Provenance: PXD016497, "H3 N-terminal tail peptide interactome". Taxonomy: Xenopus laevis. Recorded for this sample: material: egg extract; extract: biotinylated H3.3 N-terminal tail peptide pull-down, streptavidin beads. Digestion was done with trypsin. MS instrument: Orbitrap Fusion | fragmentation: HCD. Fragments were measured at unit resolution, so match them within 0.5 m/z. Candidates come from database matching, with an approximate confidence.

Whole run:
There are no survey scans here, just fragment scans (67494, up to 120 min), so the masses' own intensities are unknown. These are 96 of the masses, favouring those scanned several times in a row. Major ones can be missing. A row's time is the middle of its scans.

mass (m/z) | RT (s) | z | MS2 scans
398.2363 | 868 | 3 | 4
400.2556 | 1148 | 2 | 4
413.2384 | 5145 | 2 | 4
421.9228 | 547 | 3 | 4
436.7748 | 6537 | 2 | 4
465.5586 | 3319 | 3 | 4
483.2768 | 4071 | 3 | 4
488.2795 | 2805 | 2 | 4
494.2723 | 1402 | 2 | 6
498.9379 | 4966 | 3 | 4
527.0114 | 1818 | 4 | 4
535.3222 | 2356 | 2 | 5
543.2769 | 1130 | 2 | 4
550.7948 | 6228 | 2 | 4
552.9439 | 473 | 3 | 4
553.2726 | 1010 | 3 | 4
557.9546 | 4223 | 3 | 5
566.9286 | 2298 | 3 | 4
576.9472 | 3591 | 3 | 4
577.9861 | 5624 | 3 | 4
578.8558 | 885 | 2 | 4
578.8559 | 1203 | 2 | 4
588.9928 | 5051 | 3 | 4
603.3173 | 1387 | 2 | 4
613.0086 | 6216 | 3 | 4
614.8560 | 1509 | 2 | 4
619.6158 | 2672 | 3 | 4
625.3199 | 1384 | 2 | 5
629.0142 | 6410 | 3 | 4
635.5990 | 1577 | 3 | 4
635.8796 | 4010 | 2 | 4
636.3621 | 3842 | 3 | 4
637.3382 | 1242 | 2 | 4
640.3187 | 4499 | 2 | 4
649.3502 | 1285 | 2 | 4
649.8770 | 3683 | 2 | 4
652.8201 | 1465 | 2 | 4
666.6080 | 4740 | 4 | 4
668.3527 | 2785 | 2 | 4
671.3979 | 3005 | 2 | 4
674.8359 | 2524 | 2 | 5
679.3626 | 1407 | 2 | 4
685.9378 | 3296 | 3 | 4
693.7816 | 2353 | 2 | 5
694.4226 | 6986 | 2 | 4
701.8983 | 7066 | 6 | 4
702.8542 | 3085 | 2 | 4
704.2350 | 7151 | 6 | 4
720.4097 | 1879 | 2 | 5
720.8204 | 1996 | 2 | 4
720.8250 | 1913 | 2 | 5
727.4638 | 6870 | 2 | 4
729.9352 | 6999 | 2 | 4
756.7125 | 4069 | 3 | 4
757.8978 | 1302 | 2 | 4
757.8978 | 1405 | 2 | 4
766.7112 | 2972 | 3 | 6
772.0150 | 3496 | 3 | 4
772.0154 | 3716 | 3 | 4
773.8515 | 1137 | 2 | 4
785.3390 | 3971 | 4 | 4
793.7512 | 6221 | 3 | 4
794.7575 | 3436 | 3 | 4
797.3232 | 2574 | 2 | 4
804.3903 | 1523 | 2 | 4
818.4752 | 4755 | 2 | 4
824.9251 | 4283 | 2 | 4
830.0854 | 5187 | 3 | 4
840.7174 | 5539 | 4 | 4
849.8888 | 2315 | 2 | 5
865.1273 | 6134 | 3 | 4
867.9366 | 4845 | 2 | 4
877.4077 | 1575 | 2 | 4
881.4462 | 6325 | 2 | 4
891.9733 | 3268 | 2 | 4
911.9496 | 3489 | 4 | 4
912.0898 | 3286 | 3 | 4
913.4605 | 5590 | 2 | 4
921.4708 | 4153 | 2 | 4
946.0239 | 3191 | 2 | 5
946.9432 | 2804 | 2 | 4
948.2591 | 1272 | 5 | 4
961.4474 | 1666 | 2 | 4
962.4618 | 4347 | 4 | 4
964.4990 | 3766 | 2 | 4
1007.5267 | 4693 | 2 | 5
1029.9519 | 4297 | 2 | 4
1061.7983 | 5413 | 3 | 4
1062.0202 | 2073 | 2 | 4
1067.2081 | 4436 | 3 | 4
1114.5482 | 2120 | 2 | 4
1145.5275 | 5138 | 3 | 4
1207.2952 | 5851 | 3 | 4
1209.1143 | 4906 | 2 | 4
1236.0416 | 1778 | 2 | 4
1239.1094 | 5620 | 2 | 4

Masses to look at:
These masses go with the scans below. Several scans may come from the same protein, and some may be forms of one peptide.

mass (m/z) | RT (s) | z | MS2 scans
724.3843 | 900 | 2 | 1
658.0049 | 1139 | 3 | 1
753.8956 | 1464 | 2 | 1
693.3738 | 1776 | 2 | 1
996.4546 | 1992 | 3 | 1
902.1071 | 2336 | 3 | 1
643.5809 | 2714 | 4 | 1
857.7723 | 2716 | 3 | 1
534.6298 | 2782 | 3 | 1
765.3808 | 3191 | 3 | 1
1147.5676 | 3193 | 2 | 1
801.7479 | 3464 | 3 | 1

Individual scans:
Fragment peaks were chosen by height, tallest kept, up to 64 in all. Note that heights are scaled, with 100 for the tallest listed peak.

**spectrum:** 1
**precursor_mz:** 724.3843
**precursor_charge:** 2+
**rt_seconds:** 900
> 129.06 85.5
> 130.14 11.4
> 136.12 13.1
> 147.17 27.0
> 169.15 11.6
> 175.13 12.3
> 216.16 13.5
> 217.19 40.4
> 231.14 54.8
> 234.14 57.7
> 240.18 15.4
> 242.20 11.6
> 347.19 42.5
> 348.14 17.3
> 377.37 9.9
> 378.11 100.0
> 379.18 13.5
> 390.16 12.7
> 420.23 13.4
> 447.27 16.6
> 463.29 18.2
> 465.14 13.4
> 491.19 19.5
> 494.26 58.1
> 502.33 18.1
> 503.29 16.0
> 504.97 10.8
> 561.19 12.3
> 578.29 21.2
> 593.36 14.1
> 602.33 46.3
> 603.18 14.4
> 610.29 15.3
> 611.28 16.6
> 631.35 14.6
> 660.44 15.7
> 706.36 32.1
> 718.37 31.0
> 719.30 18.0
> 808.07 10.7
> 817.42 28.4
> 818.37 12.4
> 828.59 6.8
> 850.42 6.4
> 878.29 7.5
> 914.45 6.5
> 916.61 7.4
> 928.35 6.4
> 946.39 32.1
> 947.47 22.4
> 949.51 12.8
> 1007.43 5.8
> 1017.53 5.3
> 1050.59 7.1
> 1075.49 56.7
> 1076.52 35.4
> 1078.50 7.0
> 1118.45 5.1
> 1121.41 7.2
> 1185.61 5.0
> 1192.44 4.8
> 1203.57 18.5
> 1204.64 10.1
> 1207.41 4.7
Peak identities:
* 175.13 = y_1
* 390.16 = y_3
* 503.29 = y_4
* 718.37 = y_6
* 946.39 = y_8
* 1075.49 = y_9
* 1203.57 = y_10
* 602.33 = y_10 2+
* 502.33 = b_4
* 1185.61 = y_10-H2O
* 217.19 = a_2
* 631.35 = y_5 or b_5
* 817.42 = y_7 or b_7
* 719.30 = y_6 isotope
* 947.47 = y_8 isotope
* 1076.52 = y_9 isotope
* 1204.64 = y_10 isotope
Peptide candidates: {"MLKEEVSQIQSR": "99%"}

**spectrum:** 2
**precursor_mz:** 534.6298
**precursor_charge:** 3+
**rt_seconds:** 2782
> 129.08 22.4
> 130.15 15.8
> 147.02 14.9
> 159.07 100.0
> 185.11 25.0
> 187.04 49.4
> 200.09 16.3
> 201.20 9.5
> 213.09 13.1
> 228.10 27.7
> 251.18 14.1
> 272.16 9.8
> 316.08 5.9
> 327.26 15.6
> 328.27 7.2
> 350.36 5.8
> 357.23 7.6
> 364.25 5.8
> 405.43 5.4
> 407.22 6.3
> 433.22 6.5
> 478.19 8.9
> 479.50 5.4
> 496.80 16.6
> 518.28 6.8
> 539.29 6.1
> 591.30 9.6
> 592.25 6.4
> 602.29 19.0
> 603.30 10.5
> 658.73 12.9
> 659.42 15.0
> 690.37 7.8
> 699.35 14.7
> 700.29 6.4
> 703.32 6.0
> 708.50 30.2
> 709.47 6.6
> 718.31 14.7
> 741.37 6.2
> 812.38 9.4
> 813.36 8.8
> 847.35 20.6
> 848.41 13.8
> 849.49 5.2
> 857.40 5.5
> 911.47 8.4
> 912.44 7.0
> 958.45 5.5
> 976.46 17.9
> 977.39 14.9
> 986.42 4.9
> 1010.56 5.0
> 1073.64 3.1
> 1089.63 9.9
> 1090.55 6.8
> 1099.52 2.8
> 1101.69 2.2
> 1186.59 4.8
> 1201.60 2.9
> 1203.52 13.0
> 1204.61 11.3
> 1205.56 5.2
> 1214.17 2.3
Peak identities:
* 147.02 = y_1
* 518.28 = y_4
* 316.08 = y_5 2+
* 718.31 = y_6
* 847.35 = y_7
* 976.46 = y_8
* 1089.63 = y_9
* 1203.52 = y_10
* 602.29 = y_10 2+
* 658.73 = y_11 2+
* 708.50 = y_12 2+
* 187.04 = b_2
* 200.09 = b_4 2+
* 129.08 = y_1-H2O
* 958.45 = y_8-H2O
* 1186.59 = y_10-NH3
* 699.35 = y_12-H2O 2+
* 159.07 = a_2
* 848.41 = y_7 isotope
* 1090.55 = y_9 isotope
* 1204.61 = y_10 isotope
Peptide candidates: {"SVVLNLEESLNKEK": "99%"}

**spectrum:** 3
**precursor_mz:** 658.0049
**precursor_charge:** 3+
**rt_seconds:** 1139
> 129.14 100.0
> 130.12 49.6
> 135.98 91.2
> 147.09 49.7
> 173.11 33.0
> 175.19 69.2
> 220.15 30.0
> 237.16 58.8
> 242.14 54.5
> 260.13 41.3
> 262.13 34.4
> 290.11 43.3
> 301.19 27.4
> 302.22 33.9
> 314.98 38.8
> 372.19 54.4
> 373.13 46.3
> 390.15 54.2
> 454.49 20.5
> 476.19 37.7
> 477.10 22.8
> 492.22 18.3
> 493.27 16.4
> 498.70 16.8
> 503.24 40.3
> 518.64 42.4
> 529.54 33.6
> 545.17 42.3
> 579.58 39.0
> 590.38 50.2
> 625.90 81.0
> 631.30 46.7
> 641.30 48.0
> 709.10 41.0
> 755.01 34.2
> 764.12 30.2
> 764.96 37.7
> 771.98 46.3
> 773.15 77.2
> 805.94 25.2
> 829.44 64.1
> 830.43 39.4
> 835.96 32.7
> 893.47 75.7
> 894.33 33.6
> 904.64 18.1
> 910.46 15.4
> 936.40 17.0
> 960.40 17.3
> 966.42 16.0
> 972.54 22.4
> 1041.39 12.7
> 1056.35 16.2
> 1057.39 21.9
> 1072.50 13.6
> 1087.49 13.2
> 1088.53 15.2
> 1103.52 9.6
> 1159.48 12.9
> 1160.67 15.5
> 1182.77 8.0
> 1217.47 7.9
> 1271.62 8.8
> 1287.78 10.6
Peak identities:
* 147.09 = y_1
* 260.13 = y_2
* 1088.53 = y_9
* 545.17 = y_9 2+
* 1159.48 = y_10
* 1287.78 = y_11
* 709.10 = y_12 2+
* 773.15 = y_13 2+
* 829.44 = y_14 2+
* 893.47 = y_15 2+
* 314.98 = b_3
* 129.14 = y_1-H2O
* 242.14 = y_2-H2O
* 492.22 = y_8-H2O 2+
* 904.64 = b_16-H2O 2+
Peptide candidates: {"ADQLQEQASQKEVQELK": "99%"}

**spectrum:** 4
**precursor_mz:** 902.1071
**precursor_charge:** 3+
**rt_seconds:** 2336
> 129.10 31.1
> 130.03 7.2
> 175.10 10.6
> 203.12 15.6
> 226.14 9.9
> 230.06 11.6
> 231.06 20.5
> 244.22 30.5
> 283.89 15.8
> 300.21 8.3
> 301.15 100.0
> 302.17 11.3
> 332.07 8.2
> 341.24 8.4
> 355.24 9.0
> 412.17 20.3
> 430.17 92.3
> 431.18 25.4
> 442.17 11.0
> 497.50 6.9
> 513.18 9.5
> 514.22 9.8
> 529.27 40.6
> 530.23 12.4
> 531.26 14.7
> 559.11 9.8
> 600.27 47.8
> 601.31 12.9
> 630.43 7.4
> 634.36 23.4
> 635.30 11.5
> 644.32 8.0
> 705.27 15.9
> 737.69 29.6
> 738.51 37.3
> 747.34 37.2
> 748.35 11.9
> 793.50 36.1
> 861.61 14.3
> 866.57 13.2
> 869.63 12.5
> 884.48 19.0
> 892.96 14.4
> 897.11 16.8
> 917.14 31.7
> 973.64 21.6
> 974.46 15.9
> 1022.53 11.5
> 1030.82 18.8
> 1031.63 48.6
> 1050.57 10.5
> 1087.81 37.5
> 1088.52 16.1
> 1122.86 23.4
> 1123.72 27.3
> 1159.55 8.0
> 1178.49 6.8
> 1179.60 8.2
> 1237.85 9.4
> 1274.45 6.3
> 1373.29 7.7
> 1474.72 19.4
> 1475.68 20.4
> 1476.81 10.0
Peak identities:
* 175.10 = y_1
* 634.36 = y_5
* 705.27 = y_6
* 1474.72 = y_13
* 737.69 = y_13 2+
* 866.57 = y_15 2+
* 917.14 = y_16 2+
* 1030.82 = y_18 2+
* 1087.81 = y_19 2+
* 1237.85 = y_22 2+
* 231.06 = b_2
* 332.07 = b_3
* 531.26 = b_5
* 644.32 = b_6
* 442.17 = b_4-H2O
* 513.18 = b_5-H2O
* 514.22 = b_5-NH3
* 203.12 = a_2
* 973.64 = y_17 2+ or b_9
* 635.30 = y_5 isotope
* 1475.68 = y_13 isotope
Peptide candidates: {"TETQAIDLTEQPAQESEKAPAYQR": "99%"}

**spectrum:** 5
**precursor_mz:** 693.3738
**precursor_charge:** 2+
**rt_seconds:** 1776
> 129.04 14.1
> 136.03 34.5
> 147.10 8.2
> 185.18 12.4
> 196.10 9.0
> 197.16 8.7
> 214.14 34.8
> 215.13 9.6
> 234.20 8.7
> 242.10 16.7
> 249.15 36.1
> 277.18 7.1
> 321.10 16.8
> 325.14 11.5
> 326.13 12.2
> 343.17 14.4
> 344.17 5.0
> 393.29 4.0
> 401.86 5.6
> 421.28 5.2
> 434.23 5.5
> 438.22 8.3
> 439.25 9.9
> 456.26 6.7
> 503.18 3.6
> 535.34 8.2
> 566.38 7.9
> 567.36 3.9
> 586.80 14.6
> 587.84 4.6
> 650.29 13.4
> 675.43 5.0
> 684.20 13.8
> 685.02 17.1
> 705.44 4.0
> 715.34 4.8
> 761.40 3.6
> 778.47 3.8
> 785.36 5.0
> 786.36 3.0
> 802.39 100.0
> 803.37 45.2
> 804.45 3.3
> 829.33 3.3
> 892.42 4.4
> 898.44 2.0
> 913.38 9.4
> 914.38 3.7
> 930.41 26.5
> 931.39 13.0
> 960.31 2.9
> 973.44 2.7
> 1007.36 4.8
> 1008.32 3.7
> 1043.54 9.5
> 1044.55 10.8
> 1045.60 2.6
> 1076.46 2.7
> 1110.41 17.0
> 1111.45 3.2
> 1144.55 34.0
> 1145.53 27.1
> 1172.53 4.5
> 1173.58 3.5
Peak identities:
* 503.18 = y_5
* 705.44 = y_7
* 802.39 = y_8
* 401.86 = y_8 2+
* 930.41 = y_9
* 1043.54 = y_10
* 1144.55 = y_11
* 242.10 = b_2
* 343.17 = b_3
* 456.26 = b_4
* 785.36 = y_8-NH3
* 913.38 = y_9-NH3
* 325.14 = b_3-H2O
* 326.13 = b_3-NH3
* 438.22 = b_4-H2O
* 439.25 = b_4-NH3
* 566.38 = b_5-H2O
* 214.14 = a_2
* 684.20 = precursor-H2O 2+
* 786.36 = y_8-NH3 isotope
* 803.37 = y_8 isotope
* 914.38 = y_9-NH3 isotope
* 931.39 = y_9 isotope
* 1145.53 = y_11 isotope
Peptide candidates: {"QITLQPTTAAGER": "99%"}

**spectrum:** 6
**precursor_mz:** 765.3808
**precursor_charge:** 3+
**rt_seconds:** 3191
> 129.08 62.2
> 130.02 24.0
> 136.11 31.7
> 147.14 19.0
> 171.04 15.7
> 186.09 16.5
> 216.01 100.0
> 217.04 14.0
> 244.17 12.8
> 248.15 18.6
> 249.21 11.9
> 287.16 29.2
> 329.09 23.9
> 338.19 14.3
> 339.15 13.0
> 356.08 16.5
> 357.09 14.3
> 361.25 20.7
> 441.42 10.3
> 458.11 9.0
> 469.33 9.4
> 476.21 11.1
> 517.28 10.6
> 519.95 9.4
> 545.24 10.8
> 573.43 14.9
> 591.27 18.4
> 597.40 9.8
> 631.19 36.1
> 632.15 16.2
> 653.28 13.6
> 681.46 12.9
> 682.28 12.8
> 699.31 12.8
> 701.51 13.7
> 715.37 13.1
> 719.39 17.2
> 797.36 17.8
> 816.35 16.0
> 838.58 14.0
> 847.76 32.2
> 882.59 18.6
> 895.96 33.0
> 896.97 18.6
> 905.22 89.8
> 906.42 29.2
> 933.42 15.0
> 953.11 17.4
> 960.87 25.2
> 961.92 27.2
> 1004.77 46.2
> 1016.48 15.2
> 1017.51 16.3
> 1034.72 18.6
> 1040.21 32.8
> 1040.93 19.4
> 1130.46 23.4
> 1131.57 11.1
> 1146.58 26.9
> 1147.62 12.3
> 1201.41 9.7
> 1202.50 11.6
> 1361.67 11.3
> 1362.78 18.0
Peak identities:
* 147.14 = y_1
* 248.15 = y_2
* 361.25 = y_3
* 476.21 = y_4
* 591.27 = y_5
* 719.39 = y_6
* 517.28 = y_9 2+
* 1146.58 = y_10
* 1361.67 = y_12
* 681.46 = y_12 2+
* 797.36 = y_14 2+
* 847.76 = y_15 2+
* 960.87 = y_17 2+
* 1004.77 = y_18 2+
* 1040.21 = y_19 2+
* 216.01 = b_2
* 287.16 = b_3
* 933.42 = b_9
* 631.19 = b_12 2+
* 129.08 = y_1-H2O
* 1016.48 = y_9-NH3
* 838.58 = y_15-H2O 2+
* 356.08 = b_4-H2O
* 1130.46 = b_11-H2O
* 1131.57 = b_11-H2O isotope
* 1147.62 = y_10 isotope
Peptide candidates: {"TNASLNTCQSQLQSVKDDLTK": "99%"}

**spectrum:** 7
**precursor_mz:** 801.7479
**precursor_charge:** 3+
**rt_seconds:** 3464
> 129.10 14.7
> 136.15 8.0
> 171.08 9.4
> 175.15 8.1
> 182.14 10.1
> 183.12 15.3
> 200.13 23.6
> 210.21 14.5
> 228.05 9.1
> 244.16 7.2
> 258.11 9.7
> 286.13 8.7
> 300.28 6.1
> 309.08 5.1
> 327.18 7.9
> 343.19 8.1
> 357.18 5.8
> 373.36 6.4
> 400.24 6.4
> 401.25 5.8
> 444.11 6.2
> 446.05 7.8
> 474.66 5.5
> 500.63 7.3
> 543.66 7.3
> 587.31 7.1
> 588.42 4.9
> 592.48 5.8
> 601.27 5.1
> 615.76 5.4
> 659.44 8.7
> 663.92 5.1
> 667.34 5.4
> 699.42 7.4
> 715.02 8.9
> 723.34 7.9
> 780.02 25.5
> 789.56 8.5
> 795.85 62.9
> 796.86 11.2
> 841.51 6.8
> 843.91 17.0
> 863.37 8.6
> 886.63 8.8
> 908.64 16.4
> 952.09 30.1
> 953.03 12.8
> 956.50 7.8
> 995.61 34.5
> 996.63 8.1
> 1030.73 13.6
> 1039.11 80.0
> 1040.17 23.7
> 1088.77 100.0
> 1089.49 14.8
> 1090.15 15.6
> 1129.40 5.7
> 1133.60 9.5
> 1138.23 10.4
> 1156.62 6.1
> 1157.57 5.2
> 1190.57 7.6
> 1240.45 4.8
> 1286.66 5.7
Peak identities:
* 175.15 = y_1
* 444.11 = y_3
* 400.24 = y_6 2+
* 615.76 = y_10 2+
* 659.44 = y_11 2+
* 723.34 = y_12 2+
* 780.02 = y_13 2+
* 843.91 = y_14 2+
* 908.64 = y_15 2+
* 952.09 = y_16 2+
* 995.61 = y_17 2+
* 1039.11 = y_18 2+
* 1088.77 = y_19 2+
* 1138.23 = y_20 2+
* 228.05 = b_2
* 327.18 = b_3
* 587.31 = b_11 2+
* 210.21 = b_2-H2O
* 699.42 = b_7-H2O
* 1156.62 = b_11-NH3
* 200.13 = a_2
* 795.85 = precursor-H2O 3+
* 1157.57 = b_11-NH3 isotope
Peptide candidates: {"QVVSSSEQLQSCQAEIIELRR": "99%"}

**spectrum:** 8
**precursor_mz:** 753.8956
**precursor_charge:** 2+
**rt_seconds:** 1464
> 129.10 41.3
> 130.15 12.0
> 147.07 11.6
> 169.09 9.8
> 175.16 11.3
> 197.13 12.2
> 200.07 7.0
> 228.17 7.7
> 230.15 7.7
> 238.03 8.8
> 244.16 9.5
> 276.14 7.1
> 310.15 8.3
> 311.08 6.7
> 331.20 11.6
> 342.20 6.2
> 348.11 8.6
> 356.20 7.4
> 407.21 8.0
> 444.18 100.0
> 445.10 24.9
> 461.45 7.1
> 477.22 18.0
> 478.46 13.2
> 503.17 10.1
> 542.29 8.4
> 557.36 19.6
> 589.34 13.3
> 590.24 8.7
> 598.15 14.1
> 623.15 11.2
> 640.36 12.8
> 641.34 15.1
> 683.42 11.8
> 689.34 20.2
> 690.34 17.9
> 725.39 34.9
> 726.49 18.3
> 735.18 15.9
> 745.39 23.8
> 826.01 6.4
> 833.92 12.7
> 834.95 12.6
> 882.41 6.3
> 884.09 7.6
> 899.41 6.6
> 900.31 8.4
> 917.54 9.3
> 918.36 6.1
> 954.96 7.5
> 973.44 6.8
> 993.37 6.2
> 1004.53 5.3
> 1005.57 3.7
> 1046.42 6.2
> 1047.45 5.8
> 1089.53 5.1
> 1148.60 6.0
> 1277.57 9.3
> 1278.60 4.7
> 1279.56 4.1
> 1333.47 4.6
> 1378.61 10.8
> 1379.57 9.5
Peak identities:
* 147.07 = y_1
* 348.11 = y_3
* 477.22 = y_4
* 1148.60 = y_10
* 1277.57 = y_11
* 1378.61 = y_12
* 230.15 = b_2
* 917.54 = b_8
* 129.10 = y_1-H2O
* 244.16 = y_2-NH3
* 342.20 = b_3-NH3
* 900.31 = b_8-NH3
* 331.20 = a_3 or y_3-NH3
* 918.36 = b_8 isotope
* 1278.60 = y_11 isotope
* 1379.57 = y_12 isotope
Peptide candidates: {"KTETMNVLIESNK": "99%"}

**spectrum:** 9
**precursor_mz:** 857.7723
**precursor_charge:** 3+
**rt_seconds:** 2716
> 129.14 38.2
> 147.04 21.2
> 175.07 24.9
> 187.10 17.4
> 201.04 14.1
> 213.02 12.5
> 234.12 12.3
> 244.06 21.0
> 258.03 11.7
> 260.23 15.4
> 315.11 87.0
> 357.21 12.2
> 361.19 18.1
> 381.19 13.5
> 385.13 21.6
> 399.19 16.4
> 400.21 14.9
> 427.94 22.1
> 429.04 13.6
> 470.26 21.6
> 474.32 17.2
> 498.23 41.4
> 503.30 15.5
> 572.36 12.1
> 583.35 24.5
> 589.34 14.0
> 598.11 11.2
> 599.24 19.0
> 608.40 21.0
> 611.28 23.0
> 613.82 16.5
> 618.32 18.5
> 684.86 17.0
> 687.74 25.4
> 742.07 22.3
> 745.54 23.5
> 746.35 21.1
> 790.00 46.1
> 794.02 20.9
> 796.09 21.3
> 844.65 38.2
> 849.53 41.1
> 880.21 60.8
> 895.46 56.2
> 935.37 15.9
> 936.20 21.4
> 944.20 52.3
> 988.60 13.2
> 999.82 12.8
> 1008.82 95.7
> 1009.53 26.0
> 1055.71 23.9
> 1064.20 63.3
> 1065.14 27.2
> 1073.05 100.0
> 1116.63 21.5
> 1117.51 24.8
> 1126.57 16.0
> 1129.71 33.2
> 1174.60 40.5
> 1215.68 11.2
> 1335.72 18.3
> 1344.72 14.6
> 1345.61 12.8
Against scan 3, the neutral mass is about 599.30 Da heavier. Recurring here: scan 3's b_3. Shifted by that mass, divided by the ion's charge: scan 3's y_9 2+ to 844.65 (y_14 2+ here), y_12 2+ to 1008.82 (y_17 2+ here), y_13 2+ to 1073.05 (y_18 2+ here).
Peak identities:
* 175.07 = y_1
* 503.30 = y_4
* 618.32 = y_5
* 988.60 = y_8
* 1116.63 = y_9
* 1215.68 = y_10
* 608.40 = y_10 2+
* 1344.72 = y_11
* 844.65 = y_14 2+
* 880.21 = y_15 2+
* 944.20 = y_16 2+
* 1008.82 = y_17 2+
* 1073.05 = y_18 2+
* 187.10 = b_2
* 315.11 = b_3
* 399.19 = y_3-NH3
* 1345.61 = y_11 isotope
Peptide candidates: {"ADQLQEQASQKEVQELKDSLQR": "99%"}

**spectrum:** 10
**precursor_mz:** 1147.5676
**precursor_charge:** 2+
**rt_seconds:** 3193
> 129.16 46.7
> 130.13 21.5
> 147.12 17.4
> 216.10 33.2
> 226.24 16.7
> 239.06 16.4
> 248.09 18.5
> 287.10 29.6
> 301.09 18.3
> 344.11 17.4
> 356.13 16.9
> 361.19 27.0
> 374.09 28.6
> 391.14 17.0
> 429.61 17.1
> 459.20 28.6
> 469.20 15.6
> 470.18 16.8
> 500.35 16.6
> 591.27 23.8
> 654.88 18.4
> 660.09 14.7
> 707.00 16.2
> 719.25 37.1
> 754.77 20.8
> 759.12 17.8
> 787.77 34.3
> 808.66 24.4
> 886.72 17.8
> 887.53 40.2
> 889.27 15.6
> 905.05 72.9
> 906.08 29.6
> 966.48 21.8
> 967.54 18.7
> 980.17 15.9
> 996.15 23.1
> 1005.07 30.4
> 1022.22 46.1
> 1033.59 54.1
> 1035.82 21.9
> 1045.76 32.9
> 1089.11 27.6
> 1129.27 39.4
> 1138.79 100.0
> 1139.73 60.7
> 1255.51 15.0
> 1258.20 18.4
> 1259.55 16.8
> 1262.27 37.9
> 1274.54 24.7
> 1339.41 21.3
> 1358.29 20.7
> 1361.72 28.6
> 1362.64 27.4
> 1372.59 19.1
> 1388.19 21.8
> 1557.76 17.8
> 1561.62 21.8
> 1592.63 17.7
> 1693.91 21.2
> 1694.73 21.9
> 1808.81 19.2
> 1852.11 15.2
Same neutral mass as scan 6, in a different charge state and at about the same time. The peaks in common include that scan's b_2, b_3, y_1, y_2, y_3, y_5, y_6 and y_12.
Peak identities:
* 147.12 = y_1
* 248.09 = y_2
* 361.19 = y_3
* 591.27 = y_5
* 719.25 = y_6
* 1033.59 = y_9
* 1274.54 = y_11
* 1361.72 = y_12
* 1592.63 = y_14
* 1693.91 = y_15
* 216.10 = b_2
* 287.10 = b_3
* 374.09 = b_4
* 129.16 = y_1-H2O
* 344.11 = y_3-NH3
* 356.13 = b_4-H2O
* 469.20 = b_5-H2O
* 470.18 = b_5-NH3
* 1372.59 = b_13-NH3
* 1557.76 = b_15-H2O
* 459.20 = a_5 or y_4-NH3
* 1138.79 = precursor-H2O 2+
* 1362.64 = y_12 isotope
* 1694.73 = y_15 isotope
Peptide candidates: {"TNASLNTCQSQLQSVKDDLTK": "99%"}

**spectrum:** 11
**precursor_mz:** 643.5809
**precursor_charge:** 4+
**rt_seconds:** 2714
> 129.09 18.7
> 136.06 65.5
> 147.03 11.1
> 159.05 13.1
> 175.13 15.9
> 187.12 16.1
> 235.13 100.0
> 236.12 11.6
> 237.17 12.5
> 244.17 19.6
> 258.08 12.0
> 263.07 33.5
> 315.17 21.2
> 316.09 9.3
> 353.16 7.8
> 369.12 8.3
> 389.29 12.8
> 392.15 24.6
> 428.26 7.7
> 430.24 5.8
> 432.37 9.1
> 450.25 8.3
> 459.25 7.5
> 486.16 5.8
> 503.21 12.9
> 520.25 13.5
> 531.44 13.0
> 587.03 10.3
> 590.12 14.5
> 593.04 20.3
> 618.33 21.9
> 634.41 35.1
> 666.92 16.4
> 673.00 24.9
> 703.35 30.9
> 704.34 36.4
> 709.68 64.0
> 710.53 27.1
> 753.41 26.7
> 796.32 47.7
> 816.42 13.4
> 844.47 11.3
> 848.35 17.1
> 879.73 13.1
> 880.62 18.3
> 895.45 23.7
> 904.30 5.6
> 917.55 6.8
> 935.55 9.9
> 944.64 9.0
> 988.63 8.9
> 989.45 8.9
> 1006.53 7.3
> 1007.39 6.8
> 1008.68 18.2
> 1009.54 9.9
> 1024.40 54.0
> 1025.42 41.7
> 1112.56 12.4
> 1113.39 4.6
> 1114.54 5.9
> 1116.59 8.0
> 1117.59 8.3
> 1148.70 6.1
The same neutral mass as scan 9, in a different charge state and at about the same time. Shared peaks include scan 9's b_3, y_1, y_4, y_5, y_8, y_9, y_14 2+ and y_17 2+.
Peak identities:
* 175.13 = y_1
* 503.21 = y_4
* 618.33 = y_5
* 430.24 = y_7 2+
* 988.63 = y_8
* 1116.59 = y_9
* 844.47 = y_14 2+
* 1008.68 = y_17 2+
* 753.41 = y_19 3+
* 187.12 = b_2
* 315.17 = b_3
* 428.26 = b_4
* 159.05 = a_2
* 673.00 = y_11 2+ or y_17 3+
Peptide candidates: {"ADQLQEQASQKEVQELKDSLQR": "99%"}

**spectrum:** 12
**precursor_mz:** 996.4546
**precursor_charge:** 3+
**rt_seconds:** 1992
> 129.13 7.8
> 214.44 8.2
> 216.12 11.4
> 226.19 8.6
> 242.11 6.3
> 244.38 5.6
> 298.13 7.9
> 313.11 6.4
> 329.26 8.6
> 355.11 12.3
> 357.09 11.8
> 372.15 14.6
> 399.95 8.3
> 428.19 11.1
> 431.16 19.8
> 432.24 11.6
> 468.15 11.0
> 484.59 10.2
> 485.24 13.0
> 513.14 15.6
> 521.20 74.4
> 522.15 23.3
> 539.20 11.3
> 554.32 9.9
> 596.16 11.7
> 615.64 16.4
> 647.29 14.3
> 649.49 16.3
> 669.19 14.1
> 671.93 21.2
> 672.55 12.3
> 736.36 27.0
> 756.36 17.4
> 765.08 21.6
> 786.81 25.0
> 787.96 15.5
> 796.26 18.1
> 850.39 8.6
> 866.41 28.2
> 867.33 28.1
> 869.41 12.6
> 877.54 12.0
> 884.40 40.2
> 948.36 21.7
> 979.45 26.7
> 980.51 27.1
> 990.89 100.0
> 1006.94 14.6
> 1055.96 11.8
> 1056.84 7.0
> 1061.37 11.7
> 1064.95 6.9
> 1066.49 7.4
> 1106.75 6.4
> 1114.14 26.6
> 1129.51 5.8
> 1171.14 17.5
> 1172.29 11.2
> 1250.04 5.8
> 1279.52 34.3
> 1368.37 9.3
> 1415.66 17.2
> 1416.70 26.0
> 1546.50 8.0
Peak identities:
* 431.16 = y_3
* 216.12 = y_3 2+
* 647.29 = y_5
* 877.54 = y_7
* 948.36 = y_8
* 1061.37 = y_9
* 1415.66 = y_12
* 539.20 = b_4
* 615.64 = b_10 2+
* 671.93 = b_11 2+
* 736.36 = b_12 2+
* 786.81 = b_13 2+
* 1055.96 = b_18 2+
* 1171.14 = b_20 2+
* 1279.52 = b_22 2+
* 129.13 = a_1
* 226.19 = a_2
* 521.20 = b_8 2+ or b_4-H2O
Peptide candidates: {"RPREEEEDSTIETPEQIADDTDQQR": "90%"}

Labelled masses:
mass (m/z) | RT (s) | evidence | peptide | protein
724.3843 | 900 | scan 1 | MLKEEVSQIQSR | tpr
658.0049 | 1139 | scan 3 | ADQLQEQASQKEVQELK | tpr
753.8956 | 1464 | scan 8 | KTETMNVLIESNK | tpr
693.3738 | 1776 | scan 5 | QITLQPTTAAGER | tpr
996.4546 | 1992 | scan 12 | RPREEEEDSTIETPEQIADDTDQQR | tpr
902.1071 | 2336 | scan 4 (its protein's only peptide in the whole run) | TETQAIDLTEQPAQESEKAPAYQR | cdt1 (rests on one peptide)
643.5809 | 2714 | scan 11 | ADQLQEQASQKEVQELKDSLQR | tpr
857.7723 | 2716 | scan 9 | ADQLQEQASQKEVQELKDSLQR | tpr
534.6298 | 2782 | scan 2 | SVVLNLEESLNKEK | tpr
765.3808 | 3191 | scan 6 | TNASLNTCQSQLQSVKDDLTK | tpr
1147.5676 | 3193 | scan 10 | TNASLNTCQSQLQSVKDDLTK | tpr
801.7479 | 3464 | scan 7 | QVVSSSEQLQSCQAEIIELRR | -

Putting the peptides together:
- Scans 1, 2, 3, 5, 6, 8, 9, 10, 11 and 12: 8 peptides of Nucleoprotein TPR (tpr, Q5EE04). These scans cover residues 642-655, 812-823, 937-949, 1057-1077, 1136-1157, 1314-1326 and 1490-1514 of its 1997 residues.